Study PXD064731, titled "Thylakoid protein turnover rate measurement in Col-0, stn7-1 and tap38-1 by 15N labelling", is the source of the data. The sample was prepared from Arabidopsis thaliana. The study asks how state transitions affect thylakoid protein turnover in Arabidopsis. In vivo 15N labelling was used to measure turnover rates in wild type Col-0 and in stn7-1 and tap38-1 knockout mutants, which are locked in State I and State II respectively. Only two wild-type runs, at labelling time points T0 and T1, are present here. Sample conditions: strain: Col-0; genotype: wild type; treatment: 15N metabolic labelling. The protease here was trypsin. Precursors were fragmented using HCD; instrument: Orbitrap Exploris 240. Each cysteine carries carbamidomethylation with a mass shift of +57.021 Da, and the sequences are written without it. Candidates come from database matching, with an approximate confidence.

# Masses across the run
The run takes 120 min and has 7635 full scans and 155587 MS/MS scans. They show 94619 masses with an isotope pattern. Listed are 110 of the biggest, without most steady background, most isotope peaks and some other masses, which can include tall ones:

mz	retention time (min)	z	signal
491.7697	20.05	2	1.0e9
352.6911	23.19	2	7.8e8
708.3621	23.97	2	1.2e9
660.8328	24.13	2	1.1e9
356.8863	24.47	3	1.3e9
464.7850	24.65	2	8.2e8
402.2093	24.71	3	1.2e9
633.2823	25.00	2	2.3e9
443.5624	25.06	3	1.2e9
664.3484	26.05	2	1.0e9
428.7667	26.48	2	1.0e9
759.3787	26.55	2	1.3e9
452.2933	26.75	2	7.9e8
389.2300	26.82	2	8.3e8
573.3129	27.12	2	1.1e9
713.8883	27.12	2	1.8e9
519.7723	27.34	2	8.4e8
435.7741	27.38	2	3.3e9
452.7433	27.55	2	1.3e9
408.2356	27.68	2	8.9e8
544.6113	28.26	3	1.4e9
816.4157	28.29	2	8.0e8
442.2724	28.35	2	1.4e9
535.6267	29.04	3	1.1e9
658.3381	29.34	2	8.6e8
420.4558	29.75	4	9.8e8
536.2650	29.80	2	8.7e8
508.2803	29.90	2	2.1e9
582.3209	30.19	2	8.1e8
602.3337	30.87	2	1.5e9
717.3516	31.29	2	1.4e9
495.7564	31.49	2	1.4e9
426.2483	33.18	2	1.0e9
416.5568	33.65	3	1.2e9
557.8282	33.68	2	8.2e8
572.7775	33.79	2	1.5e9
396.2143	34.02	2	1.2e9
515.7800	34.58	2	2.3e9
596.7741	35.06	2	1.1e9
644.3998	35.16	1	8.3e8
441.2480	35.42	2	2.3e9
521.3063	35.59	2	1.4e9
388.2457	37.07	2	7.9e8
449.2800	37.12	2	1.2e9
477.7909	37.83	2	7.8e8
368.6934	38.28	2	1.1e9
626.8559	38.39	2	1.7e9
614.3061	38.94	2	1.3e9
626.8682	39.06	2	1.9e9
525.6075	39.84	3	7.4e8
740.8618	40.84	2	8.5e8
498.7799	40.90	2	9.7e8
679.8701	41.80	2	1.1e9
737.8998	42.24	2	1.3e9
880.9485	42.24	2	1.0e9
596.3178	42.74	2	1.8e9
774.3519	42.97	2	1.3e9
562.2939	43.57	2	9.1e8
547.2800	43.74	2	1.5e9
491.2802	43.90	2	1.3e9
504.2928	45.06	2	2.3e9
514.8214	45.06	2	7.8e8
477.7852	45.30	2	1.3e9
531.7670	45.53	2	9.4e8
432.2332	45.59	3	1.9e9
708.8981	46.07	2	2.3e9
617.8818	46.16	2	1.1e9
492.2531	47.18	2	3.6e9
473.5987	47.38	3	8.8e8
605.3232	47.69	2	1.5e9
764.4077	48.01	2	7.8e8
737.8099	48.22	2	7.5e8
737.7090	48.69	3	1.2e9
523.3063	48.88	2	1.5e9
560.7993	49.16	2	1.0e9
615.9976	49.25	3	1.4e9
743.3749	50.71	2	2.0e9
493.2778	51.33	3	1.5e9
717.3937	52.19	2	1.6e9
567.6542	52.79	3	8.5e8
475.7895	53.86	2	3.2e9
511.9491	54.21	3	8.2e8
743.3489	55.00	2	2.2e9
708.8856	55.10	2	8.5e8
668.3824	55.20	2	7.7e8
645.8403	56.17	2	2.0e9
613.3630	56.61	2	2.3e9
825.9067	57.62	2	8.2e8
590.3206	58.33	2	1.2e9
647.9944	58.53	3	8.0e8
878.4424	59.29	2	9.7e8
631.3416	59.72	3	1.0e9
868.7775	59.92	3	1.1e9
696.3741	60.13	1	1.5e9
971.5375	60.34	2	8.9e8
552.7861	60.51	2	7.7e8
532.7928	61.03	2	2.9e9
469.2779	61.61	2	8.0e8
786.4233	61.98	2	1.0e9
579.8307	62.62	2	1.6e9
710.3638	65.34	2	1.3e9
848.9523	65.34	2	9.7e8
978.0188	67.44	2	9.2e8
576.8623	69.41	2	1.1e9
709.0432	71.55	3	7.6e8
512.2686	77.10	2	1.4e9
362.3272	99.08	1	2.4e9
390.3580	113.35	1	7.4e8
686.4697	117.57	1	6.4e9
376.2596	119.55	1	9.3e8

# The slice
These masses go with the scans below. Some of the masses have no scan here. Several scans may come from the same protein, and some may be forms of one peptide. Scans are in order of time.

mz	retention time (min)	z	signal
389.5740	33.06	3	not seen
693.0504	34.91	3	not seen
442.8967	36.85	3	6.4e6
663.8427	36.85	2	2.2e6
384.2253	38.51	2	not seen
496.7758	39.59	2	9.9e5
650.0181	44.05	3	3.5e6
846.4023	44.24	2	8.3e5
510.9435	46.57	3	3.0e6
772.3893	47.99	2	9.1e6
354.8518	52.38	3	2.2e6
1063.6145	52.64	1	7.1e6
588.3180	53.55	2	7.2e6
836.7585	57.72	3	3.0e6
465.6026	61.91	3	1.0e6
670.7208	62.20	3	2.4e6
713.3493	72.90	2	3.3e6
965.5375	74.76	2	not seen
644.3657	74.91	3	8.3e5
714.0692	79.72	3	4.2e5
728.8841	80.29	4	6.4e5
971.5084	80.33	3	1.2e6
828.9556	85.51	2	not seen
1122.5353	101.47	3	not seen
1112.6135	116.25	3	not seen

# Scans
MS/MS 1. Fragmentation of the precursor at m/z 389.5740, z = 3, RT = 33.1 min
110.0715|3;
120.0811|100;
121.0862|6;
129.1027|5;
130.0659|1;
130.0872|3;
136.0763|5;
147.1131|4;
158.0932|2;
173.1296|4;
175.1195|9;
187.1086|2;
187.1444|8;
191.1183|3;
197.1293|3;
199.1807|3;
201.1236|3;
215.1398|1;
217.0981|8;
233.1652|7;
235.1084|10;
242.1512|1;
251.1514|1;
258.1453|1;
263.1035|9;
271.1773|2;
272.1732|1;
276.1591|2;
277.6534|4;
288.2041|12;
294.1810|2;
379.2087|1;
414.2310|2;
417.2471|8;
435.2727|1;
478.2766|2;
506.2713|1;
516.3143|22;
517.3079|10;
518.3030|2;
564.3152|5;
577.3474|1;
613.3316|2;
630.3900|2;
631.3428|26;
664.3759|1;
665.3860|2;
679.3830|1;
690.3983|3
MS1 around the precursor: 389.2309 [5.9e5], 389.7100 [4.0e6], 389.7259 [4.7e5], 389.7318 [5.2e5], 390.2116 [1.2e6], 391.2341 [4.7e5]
Proposed peptide: ILIHALYAPR
Confidence: 0.90
From: Nucleoporin (AXX17_At4g44080, A0A178UWW7)
Ion assignments:
175.1195  y1
136.0763  immonium Y
110.0715  immonium H
199.1807  a2
690.3983  y6
414.2310  y7^2
158.0932  y1-17
506.2713  y4
272.1732  y2

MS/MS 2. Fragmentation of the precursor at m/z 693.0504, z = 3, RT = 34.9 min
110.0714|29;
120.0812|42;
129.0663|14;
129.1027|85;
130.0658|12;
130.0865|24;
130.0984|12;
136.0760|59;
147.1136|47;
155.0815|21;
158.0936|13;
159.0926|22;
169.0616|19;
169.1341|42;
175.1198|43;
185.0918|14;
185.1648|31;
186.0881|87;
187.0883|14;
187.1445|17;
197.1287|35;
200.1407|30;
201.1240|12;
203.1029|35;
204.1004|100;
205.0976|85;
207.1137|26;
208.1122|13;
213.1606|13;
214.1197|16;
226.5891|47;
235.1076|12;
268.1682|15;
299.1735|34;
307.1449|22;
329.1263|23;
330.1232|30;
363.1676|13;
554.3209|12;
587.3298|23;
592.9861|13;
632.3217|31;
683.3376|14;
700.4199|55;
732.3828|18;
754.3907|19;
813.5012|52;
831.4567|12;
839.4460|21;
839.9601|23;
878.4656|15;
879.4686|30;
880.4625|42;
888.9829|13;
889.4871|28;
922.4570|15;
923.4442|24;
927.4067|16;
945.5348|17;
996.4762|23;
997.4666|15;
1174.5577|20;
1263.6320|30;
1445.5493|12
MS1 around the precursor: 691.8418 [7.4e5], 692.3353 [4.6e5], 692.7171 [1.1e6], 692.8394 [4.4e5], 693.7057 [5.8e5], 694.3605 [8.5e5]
Proposed peptide: YRPAVILPGLGNNTGDYKK as its M+1 isotope
Confidence: 0.90
From: GPI inositol-deacylase (At5g17670, A0A5S9Y515)
Ion assignments:
129.1027  y1-18
136.0760  immonium Y
700.4199  b6
813.5012  b7
147.1136  y1
632.3217  y12^2
1263.6320  y12
130.0865  y1-17
996.4762  y9
587.3298  b5

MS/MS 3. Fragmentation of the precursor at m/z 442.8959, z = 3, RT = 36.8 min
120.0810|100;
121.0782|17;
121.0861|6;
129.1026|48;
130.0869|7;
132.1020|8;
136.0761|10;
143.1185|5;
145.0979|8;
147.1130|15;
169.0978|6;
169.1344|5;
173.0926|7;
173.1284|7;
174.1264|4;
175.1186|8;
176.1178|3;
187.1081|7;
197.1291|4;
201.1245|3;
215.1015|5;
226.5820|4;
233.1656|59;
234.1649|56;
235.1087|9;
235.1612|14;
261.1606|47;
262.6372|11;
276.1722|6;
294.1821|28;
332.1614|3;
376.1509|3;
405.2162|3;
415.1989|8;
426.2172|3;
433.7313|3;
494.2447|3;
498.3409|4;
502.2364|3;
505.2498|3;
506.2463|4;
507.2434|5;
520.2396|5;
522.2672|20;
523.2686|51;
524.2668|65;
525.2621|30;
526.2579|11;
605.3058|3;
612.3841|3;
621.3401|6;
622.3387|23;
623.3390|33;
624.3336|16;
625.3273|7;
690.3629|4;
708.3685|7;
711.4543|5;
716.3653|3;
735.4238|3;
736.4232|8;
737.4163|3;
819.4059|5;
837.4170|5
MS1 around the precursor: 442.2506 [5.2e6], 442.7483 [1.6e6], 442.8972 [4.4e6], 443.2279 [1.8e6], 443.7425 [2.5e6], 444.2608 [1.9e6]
Proposed peptide: KFDVEEFKER
Confidence: 0.90
From: U1-type domain-containing protein (C24_LOCUS11720, A0A5S9XA42)
Ion assignments:
120.0810  immonium F
526.2579  y8^2
175.1186  y1
708.3685  y5
121.0861  immonium F isotope
276.1722  b2
819.4059  y6-18
837.4170  y6
690.3629  y5-18

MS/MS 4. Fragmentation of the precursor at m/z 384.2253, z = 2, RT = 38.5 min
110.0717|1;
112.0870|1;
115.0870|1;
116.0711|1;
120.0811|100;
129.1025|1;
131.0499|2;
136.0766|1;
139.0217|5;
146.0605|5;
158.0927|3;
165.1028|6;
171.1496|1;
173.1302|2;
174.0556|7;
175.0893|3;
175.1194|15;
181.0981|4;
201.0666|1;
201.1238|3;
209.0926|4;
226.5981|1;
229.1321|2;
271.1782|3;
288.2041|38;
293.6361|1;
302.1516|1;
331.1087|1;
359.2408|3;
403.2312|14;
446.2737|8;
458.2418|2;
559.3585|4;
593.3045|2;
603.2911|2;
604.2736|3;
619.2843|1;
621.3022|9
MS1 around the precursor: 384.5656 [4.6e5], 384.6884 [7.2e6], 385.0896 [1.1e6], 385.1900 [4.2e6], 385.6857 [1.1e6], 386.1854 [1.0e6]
Proposed peptide: (pyro)-QPLSAIR
Confidence: 0.99
From: YlmG homolog protein 1-1, chloroplastic (YLMG1-1, Q9SRS3) (or a close relative)
Ion assignments:
288.2041  y2
175.1194  y1
446.2737  y4
209.0926  b2
559.3585  y5
181.0981  a2
271.1782  y2-17
359.2408  y3
158.0927  y1-17
112.0870  immonium R-17

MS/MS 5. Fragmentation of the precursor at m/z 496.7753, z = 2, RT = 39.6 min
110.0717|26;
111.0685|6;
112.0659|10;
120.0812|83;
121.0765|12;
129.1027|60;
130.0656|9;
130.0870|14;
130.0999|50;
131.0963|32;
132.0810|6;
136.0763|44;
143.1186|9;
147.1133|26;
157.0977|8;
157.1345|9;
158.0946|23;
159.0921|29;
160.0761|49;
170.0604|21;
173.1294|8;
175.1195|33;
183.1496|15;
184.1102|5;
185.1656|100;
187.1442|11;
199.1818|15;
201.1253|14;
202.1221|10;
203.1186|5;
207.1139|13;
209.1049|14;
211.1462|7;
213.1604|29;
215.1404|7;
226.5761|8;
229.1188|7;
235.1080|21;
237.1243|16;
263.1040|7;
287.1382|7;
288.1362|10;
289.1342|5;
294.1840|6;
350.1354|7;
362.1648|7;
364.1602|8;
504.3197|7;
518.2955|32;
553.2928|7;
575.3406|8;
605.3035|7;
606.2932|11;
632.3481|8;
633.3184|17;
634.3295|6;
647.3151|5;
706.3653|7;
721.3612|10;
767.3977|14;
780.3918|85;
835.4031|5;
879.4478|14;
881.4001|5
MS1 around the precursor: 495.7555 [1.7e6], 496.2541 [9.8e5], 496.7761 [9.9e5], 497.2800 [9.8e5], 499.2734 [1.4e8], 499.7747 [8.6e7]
Proposed peptide: LVFDTIER
Confidence: 0.98
From: Probable inactive heme oxygenase 2, chloroplastic (HO2, O48722)
Ion assignments:
185.1656  a2
780.3918  y6
120.0812  immonium F
175.1195  y1
518.2955  y4
213.1604  b2
158.0946  y1-17
633.3184  y5
287.1382  y2-17

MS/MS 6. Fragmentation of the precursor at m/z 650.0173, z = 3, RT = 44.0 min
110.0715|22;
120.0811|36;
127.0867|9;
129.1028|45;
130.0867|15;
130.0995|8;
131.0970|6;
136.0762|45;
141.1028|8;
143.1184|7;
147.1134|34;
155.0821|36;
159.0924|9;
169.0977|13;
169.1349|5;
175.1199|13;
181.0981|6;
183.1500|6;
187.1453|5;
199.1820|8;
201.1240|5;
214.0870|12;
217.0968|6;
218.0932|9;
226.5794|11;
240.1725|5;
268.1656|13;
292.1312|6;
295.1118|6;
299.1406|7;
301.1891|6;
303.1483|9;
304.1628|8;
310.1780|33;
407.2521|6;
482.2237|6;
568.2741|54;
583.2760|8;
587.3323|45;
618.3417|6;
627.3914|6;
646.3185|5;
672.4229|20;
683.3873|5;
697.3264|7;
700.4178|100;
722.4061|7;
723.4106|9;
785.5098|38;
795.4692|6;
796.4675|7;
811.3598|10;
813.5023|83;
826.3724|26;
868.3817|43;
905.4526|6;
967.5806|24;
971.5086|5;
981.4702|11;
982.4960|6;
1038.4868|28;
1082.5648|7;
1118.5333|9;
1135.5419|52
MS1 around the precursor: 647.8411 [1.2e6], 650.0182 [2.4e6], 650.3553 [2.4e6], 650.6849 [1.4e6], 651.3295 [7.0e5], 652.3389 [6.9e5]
Proposed peptide: YRPAVILPGLGNNTGDYK
Confidence: 0.99
From: GPI inositol-deacylase (At5g17670, A0A5S9Y515)
Ion assignments:
700.4178  b6
813.5023  b7
568.2741  y11^2
1135.5419  y11
587.3323  b5
136.0762  immonium Y
129.1028  y1-18
868.3817  y8
785.5098  a7
155.0821  int. PG
147.1134  y1
310.1780  y2
1038.4868  y10
967.5806  b9
672.4229  a6
130.0867  y1-17
268.1656  int. PAV
169.0977  int. PA
981.4702  y9
811.3598  y7
127.0867  int. PG-28
303.1483  b2-17
583.2760  y5
141.1028  int. PA-28
796.4675  b7-17
482.2237  y4
407.2521  b7^2
683.3873  b13^2

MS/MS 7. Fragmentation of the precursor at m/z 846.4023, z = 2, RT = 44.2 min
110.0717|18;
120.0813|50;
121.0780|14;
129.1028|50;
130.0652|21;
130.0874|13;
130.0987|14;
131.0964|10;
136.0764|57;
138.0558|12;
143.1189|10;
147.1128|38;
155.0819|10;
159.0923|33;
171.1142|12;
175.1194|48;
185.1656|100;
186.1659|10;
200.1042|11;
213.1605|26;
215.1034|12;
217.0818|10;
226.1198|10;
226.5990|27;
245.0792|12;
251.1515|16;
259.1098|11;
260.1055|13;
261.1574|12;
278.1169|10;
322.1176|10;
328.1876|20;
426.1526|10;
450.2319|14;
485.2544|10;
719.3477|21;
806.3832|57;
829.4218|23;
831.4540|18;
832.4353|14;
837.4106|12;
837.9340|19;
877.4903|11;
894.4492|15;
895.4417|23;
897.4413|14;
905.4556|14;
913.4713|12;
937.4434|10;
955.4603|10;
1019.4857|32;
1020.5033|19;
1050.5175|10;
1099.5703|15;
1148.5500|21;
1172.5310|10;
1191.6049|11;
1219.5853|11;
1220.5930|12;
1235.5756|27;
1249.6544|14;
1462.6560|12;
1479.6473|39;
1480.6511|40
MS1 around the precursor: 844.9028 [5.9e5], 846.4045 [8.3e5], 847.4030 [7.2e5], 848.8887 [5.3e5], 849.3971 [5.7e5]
Proposed peptide: IVDESENVSYAYFR
Confidence: 0.99
From: Probable inactive heme oxygenase 2, chloroplastic (HO2, O48722)
Ion assignments:
185.1656  a2
136.0764  immonium Y
806.3832  y6
120.0813  immonium F
175.1194  y1
1480.6511  y12 isotope
1479.6473  y12
1019.4857  y8
1235.5756  y10
213.1605  b2
1148.5500  y9
719.3477  y5
328.1876  b3
905.4556  y7
215.1034  int. VD
245.0792  int. DE
217.0818  int. ES
485.2544  y3

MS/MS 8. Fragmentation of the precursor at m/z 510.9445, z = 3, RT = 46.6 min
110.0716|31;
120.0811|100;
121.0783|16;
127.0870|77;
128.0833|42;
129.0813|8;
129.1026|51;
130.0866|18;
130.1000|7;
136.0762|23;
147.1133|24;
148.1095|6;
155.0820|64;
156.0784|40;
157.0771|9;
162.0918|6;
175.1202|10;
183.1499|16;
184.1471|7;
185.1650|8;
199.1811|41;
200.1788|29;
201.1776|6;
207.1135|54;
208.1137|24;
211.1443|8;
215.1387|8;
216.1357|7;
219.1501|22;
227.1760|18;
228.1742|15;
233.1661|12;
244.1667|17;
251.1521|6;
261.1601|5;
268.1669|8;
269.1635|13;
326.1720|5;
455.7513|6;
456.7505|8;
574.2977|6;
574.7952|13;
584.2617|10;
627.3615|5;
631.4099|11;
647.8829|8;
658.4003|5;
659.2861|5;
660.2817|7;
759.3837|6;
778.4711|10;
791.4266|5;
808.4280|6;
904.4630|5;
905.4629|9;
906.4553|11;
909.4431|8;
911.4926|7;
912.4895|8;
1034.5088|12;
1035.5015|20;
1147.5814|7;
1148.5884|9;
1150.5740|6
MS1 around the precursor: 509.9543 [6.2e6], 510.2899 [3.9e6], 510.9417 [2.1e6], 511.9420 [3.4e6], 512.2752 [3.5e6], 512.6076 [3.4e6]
Proposed peptide: KQRYVDDEPRPK
Confidence: 0.25
Could also be: VAPGYFRNHLMPK as its M+1 isotope, 0.15; something else, 0.60
More than one peptide fits the precursor and some of the fragments.
From: Histone-lysine N-methyltransferase ATX5 (ATX5, Q8GZ42), if the peptide is right
Ion assignments (best match):
120.0811  b2-18^2
129.1026  y1-18
147.1133  y1
136.0762  immonium Y
130.0866  y1-17
244.1667  y2
1034.5088  b8
905.4629  b7

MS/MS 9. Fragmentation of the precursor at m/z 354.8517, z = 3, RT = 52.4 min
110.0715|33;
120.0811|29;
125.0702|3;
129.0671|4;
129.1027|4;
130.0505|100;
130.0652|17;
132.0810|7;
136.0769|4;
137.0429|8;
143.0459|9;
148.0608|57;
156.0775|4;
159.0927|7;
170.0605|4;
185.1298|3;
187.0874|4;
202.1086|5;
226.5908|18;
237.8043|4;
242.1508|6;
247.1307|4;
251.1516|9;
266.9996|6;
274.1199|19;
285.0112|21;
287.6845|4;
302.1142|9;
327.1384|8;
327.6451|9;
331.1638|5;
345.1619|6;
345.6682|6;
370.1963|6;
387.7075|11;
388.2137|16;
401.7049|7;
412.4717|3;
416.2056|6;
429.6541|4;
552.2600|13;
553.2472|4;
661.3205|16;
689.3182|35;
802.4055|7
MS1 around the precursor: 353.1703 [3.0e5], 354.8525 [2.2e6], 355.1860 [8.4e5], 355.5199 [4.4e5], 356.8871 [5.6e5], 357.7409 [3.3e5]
Proposed peptide: DWIHHLLE
Confidence: 0.95
From: GPI inositol-deacylase (At5g17670, A0A5S9Y515)
Ion assignments:
130.0505  y1-18
148.0608  y1
689.3182  b5
110.0715  immonium H
274.1199  a2
661.3205  a5
388.2137  int. IHH
552.2600  b4
302.1142  b2
251.1516  int. IH
401.7049  b6^2
802.4055  b6
159.0927  immonium W
345.1619  b5^2

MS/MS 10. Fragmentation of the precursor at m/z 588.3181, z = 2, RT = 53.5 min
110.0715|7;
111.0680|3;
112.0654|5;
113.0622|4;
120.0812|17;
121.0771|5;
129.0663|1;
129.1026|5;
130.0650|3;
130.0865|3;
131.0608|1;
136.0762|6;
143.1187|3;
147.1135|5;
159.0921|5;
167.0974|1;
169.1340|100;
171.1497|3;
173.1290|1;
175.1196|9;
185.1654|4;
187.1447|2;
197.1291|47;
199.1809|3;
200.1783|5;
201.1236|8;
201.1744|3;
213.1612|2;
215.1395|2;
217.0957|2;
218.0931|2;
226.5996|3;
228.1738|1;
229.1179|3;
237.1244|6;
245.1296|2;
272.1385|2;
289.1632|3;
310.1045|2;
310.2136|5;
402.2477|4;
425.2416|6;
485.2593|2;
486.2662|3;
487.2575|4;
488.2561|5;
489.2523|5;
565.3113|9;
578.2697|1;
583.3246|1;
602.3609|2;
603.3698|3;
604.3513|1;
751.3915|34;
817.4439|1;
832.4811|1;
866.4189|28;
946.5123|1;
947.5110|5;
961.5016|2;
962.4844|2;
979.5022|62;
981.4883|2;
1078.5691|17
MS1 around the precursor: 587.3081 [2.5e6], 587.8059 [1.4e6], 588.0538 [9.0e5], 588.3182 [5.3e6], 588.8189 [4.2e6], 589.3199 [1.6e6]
Proposed peptide: PVLDWYLNR
Confidence: 0.99
From: GPI inositol-deacylase (At5g17670, A0A5S9Y515)
Ion assignments:
169.1340  a2
979.5022  y7
197.1291  b2
751.3915  y5
866.4189  y6
1078.5691  y8
565.3113  y4
175.1196  y1
201.1236  int. LD-28
425.2416  b4
136.0762  immonium Y
310.2136  b3
159.0921  immonium W
185.1654  int. VL-28
402.2477  y3
289.1632  y2
229.1179  int. LD
272.1385  y2-17
213.1612  int. VL
962.4844  y7-17
961.5016  y7-18

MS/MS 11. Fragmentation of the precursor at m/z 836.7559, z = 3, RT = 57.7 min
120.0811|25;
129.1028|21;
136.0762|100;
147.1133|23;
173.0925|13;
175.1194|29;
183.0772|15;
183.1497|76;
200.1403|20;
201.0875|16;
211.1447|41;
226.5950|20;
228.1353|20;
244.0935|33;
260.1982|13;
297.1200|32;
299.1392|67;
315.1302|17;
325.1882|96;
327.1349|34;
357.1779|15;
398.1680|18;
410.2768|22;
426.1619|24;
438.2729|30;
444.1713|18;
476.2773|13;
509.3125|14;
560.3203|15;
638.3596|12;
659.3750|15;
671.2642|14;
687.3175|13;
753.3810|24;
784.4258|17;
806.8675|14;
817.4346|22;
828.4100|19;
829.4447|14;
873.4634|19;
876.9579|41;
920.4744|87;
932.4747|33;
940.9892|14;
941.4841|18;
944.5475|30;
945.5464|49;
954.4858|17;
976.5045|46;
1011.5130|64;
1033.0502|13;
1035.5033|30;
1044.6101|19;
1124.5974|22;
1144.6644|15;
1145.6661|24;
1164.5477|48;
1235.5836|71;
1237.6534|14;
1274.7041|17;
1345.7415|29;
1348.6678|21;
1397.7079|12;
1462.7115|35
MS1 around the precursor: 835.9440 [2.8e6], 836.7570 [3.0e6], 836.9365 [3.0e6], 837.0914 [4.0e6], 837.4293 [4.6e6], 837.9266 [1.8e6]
Proposed peptide: EANELAQGQGLCLIGHSAGGWLAR
Confidence: 0.99
From: GPI inositol-deacylase (At5g17670, A0A5S9Y515)
Ion assignments:
1011.5130  y10
976.5045  y19^2
876.9579  y17^2
932.4747  y18-17^2
297.1200  b3-18
175.1194  y1
426.1619  b4-18
817.4346  y8
1124.5974  y11
444.1713  b4
941.4841  y18^2 isotope
954.4858  y9
315.1302  b3
784.4258  y15^2
201.0875  b2
357.1779  int. NEL
659.3750  y6
183.0772  b2-18
940.9892  y18^2
1033.0502  y20^2
173.0925  a2
1397.7079  y13

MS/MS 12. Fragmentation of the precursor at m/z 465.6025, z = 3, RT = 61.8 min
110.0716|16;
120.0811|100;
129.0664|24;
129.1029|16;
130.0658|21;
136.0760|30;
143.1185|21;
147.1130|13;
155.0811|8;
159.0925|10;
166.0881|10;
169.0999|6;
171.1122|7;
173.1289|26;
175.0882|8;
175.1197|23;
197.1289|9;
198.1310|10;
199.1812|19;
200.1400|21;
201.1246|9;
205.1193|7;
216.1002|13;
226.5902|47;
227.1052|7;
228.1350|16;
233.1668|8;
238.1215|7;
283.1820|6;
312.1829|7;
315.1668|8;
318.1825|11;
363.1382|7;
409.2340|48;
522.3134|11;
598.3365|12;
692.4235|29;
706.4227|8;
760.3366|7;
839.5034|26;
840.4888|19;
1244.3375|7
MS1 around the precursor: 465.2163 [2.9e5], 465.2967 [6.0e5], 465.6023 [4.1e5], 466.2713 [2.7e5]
Proposed peptide: GASLNLFGLLPHR
Confidence: 0.99
From: Plastid division protein PDV2 (PDV2, Q9XII1)
Ion assignments:
120.0811  immonium F
409.2340  y3
692.4235  y6
173.1289  int. SL-28
839.5034  y7
129.0664  b2
175.1197  y1
200.1400  int. LN-28
143.1185  int. GL-28
110.0716  immonium H
228.1350  int. LN
216.1002  b3
522.3134  y4
318.1825  int. LFG
201.1246  int. SL
315.1668  int. SLN
205.1193  y3^2
312.1829  y2
171.1122  int. GL

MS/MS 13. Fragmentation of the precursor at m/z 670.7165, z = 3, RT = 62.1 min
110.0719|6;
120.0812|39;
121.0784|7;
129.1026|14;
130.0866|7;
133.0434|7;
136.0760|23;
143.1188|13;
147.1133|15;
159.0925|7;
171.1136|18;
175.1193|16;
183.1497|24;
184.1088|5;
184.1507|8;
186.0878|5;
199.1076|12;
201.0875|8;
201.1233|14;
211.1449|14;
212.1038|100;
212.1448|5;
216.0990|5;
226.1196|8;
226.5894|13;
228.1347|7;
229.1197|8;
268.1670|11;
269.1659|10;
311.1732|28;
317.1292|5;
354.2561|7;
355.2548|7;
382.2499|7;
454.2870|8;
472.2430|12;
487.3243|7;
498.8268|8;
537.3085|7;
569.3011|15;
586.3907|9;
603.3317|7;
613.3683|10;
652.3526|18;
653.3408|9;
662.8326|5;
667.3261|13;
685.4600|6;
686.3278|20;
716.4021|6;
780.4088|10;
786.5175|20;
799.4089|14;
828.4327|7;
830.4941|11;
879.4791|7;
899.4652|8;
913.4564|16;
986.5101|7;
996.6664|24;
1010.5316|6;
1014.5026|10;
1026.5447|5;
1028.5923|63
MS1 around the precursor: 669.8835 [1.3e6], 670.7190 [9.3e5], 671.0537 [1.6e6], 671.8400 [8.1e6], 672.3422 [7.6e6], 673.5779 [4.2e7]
Proposed peptide: DRPPGYLNTPLTVVAVGIK
Confidence: 0.99
From: YlmG homolog protein 1-1, chloroplastic (YLMG1-1, Q9SRS3)
Ion assignments:
136.0760  immonium Y
786.5175  y8
686.3278  b6
913.4564  b8
147.1133  y1
799.4089  b7
129.1026  y1-18
1014.5026  b9
586.3907  y6
498.8268  y10^2
986.5101  a9
487.3243  y5
130.0866  y1-17
685.4600  y7

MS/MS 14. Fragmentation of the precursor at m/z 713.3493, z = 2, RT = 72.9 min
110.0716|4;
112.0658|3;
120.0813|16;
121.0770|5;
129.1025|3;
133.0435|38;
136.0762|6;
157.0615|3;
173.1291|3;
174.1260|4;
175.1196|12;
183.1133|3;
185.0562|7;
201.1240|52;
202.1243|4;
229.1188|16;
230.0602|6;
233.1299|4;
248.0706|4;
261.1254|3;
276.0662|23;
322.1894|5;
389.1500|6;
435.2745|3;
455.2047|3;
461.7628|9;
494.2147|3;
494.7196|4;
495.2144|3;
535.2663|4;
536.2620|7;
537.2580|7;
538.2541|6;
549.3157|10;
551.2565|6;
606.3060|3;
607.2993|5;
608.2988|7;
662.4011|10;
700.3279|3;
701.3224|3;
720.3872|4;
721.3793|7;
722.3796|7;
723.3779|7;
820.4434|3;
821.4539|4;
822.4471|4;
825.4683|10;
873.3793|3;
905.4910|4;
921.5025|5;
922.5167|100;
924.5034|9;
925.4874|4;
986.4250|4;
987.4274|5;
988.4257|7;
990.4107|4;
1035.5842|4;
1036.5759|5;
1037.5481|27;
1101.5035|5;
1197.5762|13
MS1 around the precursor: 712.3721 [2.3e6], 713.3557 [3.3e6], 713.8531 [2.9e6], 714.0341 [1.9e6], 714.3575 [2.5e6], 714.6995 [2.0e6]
Proposed peptide: DLCDPYLNLFR
Confidence: 0.99
From: YlmG homolog protein 1-1, chloroplastic (YLMG1-1, Q9SRS3) (or a close relative)
Ion assignments:
922.5167  y7
201.1240  a2
133.0435  immonium C(cam)
1037.5481  y8
276.0662  int. CD
120.0813  immonium F
229.1188  b2
1197.5762  y9
175.1196  y1
662.4011  y5
549.3157  y4
825.4683  y6
461.7628  y7^2
389.1500  b3
136.0762  immonium Y
322.1894  y2
233.1299  int. PY-28
248.0706  int. CD-28
905.4910  y7-17
435.2745  y3
261.1254  int. PY

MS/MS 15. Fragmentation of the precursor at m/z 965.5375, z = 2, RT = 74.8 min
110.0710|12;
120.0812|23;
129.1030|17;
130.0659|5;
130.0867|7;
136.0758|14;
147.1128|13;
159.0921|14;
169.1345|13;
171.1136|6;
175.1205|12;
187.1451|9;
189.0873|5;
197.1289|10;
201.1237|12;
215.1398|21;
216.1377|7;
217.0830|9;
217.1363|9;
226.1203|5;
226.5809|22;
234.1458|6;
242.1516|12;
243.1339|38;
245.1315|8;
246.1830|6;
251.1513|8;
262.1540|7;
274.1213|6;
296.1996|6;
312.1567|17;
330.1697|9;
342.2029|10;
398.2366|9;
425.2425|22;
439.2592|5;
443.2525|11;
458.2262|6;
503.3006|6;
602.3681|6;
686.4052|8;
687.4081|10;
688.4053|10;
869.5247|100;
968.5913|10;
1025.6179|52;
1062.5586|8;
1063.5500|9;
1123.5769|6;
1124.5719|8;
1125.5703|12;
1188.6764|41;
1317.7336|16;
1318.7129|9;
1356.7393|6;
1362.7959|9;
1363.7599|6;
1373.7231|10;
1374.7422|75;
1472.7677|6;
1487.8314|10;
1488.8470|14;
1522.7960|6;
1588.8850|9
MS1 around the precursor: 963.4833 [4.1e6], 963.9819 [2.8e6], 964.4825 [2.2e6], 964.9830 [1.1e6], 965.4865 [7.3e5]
Proposed peptide: LEVTLGEYGVPAVVAAVSR
Confidence: 0.99
From: GPI inositol-deacylase (At5g17670, A0A5S9Y515)
Ion assignments:
869.5247  y9
1374.7422  y14
1025.6179  y11
1188.6764  y12
243.1339  b2
425.2425  b4-18
215.1398  a2
312.1567  int. EVT-18
1317.7336  y13
1488.8470  y15 isotope
136.0758  immonium Y
169.1345  int. VP-28
175.1205  y1
201.1237  int. VT
242.1516  int. VAA
443.2525  b4
968.5913  y10
342.2029  b3
1487.8314  y15
197.1289  int. VP
330.1697  int. EVT
1588.8850  y16
262.1540  y2
503.3006  y5
602.3681  y6
1356.7393  y14-18
171.1136  int. LG

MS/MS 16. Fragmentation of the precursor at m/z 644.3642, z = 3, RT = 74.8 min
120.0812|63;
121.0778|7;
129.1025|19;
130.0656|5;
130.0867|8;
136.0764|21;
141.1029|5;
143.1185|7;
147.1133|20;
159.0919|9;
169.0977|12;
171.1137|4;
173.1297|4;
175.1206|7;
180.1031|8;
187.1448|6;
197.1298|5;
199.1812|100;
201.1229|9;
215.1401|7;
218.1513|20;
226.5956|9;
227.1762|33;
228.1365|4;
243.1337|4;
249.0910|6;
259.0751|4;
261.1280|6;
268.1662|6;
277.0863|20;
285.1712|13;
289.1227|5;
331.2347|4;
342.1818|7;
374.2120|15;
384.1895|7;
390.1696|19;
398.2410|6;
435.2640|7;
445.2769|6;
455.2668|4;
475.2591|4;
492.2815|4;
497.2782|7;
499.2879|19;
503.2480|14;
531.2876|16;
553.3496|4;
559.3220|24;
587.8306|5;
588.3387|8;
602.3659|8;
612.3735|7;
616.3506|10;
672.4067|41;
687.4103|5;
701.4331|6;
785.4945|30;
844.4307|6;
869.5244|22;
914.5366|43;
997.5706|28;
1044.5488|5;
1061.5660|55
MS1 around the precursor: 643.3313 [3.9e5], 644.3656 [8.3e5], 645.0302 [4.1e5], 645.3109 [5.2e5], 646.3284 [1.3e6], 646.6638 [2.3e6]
Proposed peptide: LEVTLGEYGVPAVVAAVSR as its M+1 isotope
Confidence: 0.45
Could also be: something else, 0.55
From: GPI inositol-deacylase (At5g17670, A0A5S9Y515), if the peptide is right
Ion assignments:
1061.5660  b10
869.5244  y9
136.0764  immonium Y
602.3659  y6
435.2640  y9^2
215.1401  a2
175.1206  y1
701.4331  y7
243.1337  b2

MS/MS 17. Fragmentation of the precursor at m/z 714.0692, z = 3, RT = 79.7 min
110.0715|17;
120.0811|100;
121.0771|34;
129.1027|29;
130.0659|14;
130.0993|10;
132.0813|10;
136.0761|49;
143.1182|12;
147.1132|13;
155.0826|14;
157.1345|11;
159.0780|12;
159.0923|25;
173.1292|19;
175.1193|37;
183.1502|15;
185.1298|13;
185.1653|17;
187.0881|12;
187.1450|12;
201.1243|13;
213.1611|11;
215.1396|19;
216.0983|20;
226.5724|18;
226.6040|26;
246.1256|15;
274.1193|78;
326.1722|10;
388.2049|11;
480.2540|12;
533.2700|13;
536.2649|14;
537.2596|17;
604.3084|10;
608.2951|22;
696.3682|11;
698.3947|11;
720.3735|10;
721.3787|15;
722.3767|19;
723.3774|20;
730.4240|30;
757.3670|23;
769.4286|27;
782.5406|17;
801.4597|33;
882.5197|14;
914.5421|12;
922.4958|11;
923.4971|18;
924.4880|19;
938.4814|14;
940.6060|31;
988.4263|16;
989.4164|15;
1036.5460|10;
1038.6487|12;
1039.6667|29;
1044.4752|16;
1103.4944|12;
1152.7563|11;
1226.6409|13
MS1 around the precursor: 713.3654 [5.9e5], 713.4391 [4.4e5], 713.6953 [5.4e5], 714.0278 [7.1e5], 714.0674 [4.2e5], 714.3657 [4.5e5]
Proposed peptide: IRDALEALESQLASLQNLR
Confidence: 0.90
From: Plastid division protein PDV2 (PDV2, Q9XII1)
Ion assignments:
175.1193  y1
801.4597  y7
730.4240  y6
769.4286  b7
882.5197  b8
1226.6409  b11
914.5421  y8
698.3947  b6

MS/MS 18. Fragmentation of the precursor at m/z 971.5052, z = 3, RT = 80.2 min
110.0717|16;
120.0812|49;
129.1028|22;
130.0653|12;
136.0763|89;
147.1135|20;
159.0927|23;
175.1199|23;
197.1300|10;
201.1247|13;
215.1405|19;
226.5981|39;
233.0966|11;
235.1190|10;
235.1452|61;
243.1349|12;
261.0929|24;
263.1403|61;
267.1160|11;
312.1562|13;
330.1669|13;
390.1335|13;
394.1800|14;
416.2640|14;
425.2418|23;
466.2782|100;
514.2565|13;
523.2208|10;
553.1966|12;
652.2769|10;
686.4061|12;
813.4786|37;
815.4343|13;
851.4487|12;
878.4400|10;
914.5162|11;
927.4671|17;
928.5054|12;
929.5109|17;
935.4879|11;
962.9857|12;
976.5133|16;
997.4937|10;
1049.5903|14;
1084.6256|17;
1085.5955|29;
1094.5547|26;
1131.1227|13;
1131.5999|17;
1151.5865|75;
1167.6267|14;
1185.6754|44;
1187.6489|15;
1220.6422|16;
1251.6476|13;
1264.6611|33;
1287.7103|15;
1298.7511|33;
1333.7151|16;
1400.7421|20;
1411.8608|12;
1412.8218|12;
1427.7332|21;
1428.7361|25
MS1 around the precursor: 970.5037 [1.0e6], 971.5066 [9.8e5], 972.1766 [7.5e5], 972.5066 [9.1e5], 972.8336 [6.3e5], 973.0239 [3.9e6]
Proposed peptide: VYMEEYGNSDISLLLTLGTPHLPPPR
Confidence: 0.99
From: GPI inositol-deacylase (At5g17670, A0A5S9Y515)
Ion assignments:
466.2782  y4
136.0763  immonium Y
263.1403  b2
235.1452  a2
1185.6754  y11
813.4786  y7
1298.7511  y12
261.0929  int. ME
175.1199  y1
215.1405  int. LT
1084.6256  y10
110.0717  immonium H
1049.5903  y20^2
394.1800  b3
1251.6476  y23-17^2
1131.1227  y21^2
390.1335  int. MEE
201.1247  int. IS
1411.8608  y13
553.1966  int. YMEE
233.0966  int. ME-28
914.5162  y8
197.1300  int. LT-18
523.2208  b4
235.1190  int. PH
652.2769  b5

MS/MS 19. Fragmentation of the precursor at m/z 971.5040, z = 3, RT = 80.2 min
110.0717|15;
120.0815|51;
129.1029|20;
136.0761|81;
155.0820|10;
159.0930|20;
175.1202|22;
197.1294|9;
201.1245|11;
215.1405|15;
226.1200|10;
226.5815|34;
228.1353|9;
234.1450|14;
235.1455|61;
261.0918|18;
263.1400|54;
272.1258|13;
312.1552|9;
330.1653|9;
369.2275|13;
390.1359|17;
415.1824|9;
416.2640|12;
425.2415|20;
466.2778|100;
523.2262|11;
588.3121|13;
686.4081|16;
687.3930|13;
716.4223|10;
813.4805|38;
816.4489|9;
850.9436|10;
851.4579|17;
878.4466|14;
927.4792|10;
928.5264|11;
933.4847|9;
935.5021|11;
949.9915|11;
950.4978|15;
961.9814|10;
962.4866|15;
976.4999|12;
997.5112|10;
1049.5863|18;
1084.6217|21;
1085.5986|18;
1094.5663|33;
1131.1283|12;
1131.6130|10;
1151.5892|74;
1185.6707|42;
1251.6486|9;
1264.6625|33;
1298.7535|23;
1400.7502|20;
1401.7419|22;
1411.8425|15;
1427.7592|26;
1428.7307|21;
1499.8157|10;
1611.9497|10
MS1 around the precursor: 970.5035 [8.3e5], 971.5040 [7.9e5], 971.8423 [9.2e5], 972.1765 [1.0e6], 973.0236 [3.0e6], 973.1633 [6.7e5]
Same precursor as scan 18 and at about the same time. The peaks in common include that scan's y4, y7, y10, y11, y12, y13, y20^2 and y21^2.
Proposed peptide: VYMEEYGNSDISLLLTLGTPHLPPPR
Confidence: 0.99
From: GPI inositol-deacylase (At5g17670, A0A5S9Y515)
Ion assignments:
466.2778  y4
136.0761  immonium Y
235.1455  a2
263.1400  b2
1185.6707  y11
813.4805  y7
1298.7535  y12
175.1202  y1
1084.6217  y10
261.0918  int. ME
1049.5863  y20^2
390.1359  int. MEE
1411.8425  y13
110.0717  immonium H
215.1405  int. LT
369.2275  y3
1131.1283  y21^2
523.2262  b4
201.1245  int. IS
1611.9497  y15
716.4223  y6
1251.6486  y23-17^2
197.1294  int. LT-18

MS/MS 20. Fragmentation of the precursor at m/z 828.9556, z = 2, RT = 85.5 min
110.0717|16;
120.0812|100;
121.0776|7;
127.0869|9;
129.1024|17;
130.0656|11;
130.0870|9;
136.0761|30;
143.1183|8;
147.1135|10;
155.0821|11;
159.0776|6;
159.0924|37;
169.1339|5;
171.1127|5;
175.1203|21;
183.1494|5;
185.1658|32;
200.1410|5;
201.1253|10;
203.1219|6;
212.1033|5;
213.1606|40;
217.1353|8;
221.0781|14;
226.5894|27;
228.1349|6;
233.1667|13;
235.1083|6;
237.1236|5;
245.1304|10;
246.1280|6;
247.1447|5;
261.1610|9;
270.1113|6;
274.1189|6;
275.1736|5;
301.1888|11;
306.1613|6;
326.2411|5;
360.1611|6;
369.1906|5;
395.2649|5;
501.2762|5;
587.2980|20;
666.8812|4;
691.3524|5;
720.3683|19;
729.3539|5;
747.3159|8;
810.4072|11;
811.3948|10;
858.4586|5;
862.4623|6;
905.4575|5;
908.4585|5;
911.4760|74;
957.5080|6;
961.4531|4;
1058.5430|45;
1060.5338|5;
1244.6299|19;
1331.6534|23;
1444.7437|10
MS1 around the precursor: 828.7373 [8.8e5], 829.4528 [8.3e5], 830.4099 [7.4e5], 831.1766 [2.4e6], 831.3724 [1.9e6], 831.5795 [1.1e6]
Proposed peptide: VLLSWFPNIPWER
Confidence: 0.99
From: YlmG homolog protein 1-1, chloroplastic (YLMG1-1, Q9SRS3)
Ion assignments:
120.0812  immonium F
911.4760  y7
1058.5430  y8
213.1606  b2
159.0924  immonium W
185.1658  a2
1331.6534  y10
175.1203  y1
587.2980  y4
1244.6299  y9
245.1304  int. FP
201.1253  int. LS
1444.7437  y11
217.1353  int. FP-28
228.1349  int. NI
274.1189  int. SW
957.5080  b8
326.2411  b3
395.2649  b4-18
200.1410  int. NI-28
212.1033  int. PN

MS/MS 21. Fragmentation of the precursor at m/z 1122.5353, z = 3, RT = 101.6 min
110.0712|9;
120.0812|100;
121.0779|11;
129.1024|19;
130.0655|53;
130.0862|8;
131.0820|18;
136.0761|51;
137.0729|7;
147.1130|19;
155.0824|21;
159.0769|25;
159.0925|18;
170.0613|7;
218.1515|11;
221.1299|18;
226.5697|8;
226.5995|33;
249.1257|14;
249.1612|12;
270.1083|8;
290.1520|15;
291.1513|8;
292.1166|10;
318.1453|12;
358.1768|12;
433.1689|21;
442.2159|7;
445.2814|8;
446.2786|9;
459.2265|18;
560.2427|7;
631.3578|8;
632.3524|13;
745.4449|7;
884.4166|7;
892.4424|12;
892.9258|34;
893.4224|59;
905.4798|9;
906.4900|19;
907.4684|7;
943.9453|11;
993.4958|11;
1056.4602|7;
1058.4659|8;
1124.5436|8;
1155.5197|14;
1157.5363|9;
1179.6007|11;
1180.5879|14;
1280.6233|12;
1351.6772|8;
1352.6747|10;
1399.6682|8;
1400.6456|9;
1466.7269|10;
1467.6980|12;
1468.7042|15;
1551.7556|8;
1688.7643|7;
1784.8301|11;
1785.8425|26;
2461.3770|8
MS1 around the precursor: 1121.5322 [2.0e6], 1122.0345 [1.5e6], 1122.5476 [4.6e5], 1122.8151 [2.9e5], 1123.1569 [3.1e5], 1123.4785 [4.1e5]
Proposed peptide: unidentified

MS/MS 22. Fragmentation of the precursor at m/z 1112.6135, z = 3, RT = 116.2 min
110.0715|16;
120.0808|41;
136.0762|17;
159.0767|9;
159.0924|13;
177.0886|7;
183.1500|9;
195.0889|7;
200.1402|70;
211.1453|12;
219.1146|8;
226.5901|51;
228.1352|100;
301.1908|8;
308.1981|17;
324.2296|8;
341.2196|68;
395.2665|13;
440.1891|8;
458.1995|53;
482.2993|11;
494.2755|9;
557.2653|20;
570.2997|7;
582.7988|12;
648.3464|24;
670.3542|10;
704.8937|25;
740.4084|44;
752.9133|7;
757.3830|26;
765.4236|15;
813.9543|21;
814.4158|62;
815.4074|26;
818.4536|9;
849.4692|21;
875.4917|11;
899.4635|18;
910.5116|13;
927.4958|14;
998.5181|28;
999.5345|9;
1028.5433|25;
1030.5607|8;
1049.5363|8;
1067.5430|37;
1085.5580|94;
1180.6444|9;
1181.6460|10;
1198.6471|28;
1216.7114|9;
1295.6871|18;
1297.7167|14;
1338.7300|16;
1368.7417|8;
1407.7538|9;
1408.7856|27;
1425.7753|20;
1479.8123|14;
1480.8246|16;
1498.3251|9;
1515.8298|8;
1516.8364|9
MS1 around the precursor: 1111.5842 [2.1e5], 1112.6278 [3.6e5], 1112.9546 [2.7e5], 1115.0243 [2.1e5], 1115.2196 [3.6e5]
Proposed peptide: NIIPPIFDTLDVSPLLAFAVLGTLGSIVHGSTG as its M+1 isotope
Confidence: 0.99
From: YlmG homolog protein 1-1, chloroplastic (YLMG1-1, Q9SRS3)
Ion assignments:
228.1352  b2
1085.5580  y12
200.1402  a2
341.2196  b3
814.4158  y9
458.1995  y5
120.0808  immonium F
1067.5430  y12-18
1198.6471  y13
757.3830  y8
1028.5433  y11
1425.7753  b13
557.2653  y6
308.1981  int. IPP
1338.7300  b12
110.0715  immonium H
1297.7167  y14
927.4958  y10
910.5116  b8
395.2665  int. PLLA
211.1453  int. IP
670.3542  y7
1181.6460  y13-18 isotope
159.0767  y2-18
1516.8364  y16 isotope
1180.6444  y13-18
1407.7538  b13-18
183.1500  int. IP-28
219.1146  int. AF
1515.8298  y16
324.2296  int. IIP
440.1891  y5-18
1368.7417  y15
195.0889  int. HG
177.0886  y2

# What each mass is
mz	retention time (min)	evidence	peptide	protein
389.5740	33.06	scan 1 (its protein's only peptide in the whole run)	ILIHALYAPR	Nucleoporin (A0A178UWW7) (rests on one peptide)
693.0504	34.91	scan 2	YRPAVILPGLGNNTGDYKK as its M+1 isotope	GPI inositol-deacylase (A0A5S9Y515)
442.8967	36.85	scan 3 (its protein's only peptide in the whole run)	KFDVEEFKER	U1-type domain-containing protein (A0A5S9XA42) (rests on one peptide)
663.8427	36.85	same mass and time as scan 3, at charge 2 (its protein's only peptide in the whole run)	KFDVEEFKER	U1-type domain-containing protein (A0A5S9XA42) (rests on one peptide)
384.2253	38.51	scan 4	(pyro)-QPLSAIR	YLMG1-1 (or a close relative)
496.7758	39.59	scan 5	LVFDTIER	HO2
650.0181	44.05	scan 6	YRPAVILPGLGNNTGDYK	GPI inositol-deacylase (A0A5S9Y515)
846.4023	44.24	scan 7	IVDESENVSYAYFR	HO2
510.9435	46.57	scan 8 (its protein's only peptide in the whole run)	KQRYVDDEPRPK (only a guess)	ATX5, if the peptide is right (rests on one peptide)
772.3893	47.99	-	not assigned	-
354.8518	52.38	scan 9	DWIHHLLE	GPI inositol-deacylase (A0A5S9Y515)
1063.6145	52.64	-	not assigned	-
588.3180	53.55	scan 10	PVLDWYLNR	GPI inositol-deacylase (A0A5S9Y515)
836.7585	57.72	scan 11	EANELAQGQGLCLIGHSAGGWLAR	GPI inositol-deacylase (A0A5S9Y515)
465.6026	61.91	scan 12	GASLNLFGLLPHR	PDV2
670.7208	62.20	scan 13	DRPPGYLNTPLTVVAVGIK	YLMG1-1
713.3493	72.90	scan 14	DLCDPYLNLFR	YLMG1-1 (or a close relative)
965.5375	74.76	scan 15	LEVTLGEYGVPAVVAAVSR	GPI inositol-deacylase (A0A5S9Y515)
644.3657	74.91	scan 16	LEVTLGEYGVPAVVAAVSR as its M+1 isotope (only a guess)	GPI inositol-deacylase (A0A5S9Y515), if the peptide is right
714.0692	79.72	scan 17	IRDALEALESQLASLQNLR	PDV2
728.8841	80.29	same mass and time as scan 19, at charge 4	VYMEEYGNSDISLLLTLGTPHLPPPR	GPI inositol-deacylase (A0A5S9Y515)
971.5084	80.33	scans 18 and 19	VYMEEYGNSDISLLLTLGTPHLPPPR	GPI inositol-deacylase (A0A5S9Y515)
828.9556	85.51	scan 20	VLLSWFPNIPWER	YLMG1-1
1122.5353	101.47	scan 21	not assigned	-
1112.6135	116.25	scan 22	NIIPPIFDTLDVSPLLAFAVLGTLGSIVHGSTG as its M+1 isotope	YLMG1-1

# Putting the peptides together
- Scans 2, 6, 9, 10, 11, 15, 18 and 19: 7 peptides of GPI inositol-deacylase (At5g17670, A0A5S9Y515). These scans cover residues 32-69, 93-101, 108-157 and 302-309 of its 309 residues. Scan 16 may belong here too.
- Scans 4, 13, 14, 20 and 22: 5 peptides of YlmG homolog protein 1-1, chloroplastic (YLMG1-1, Q9SRS3). These scans cover residues 137-155 and 169-232 of its 232 residues. 2 of the peptides could also come from a close relative.
- Scans 5 and 7: 2 peptides of Probable inactive heme oxygenase 2, chloroplastic (HO2, O48722). These scans cover residues 142-163 of its 299 residues.
- Scans 12 and 17: 2 peptides of Plastid division protein PDV2 (PDV2, Q9XII1). These scans cover residues 79-97 and 245-257 of its 307 residues.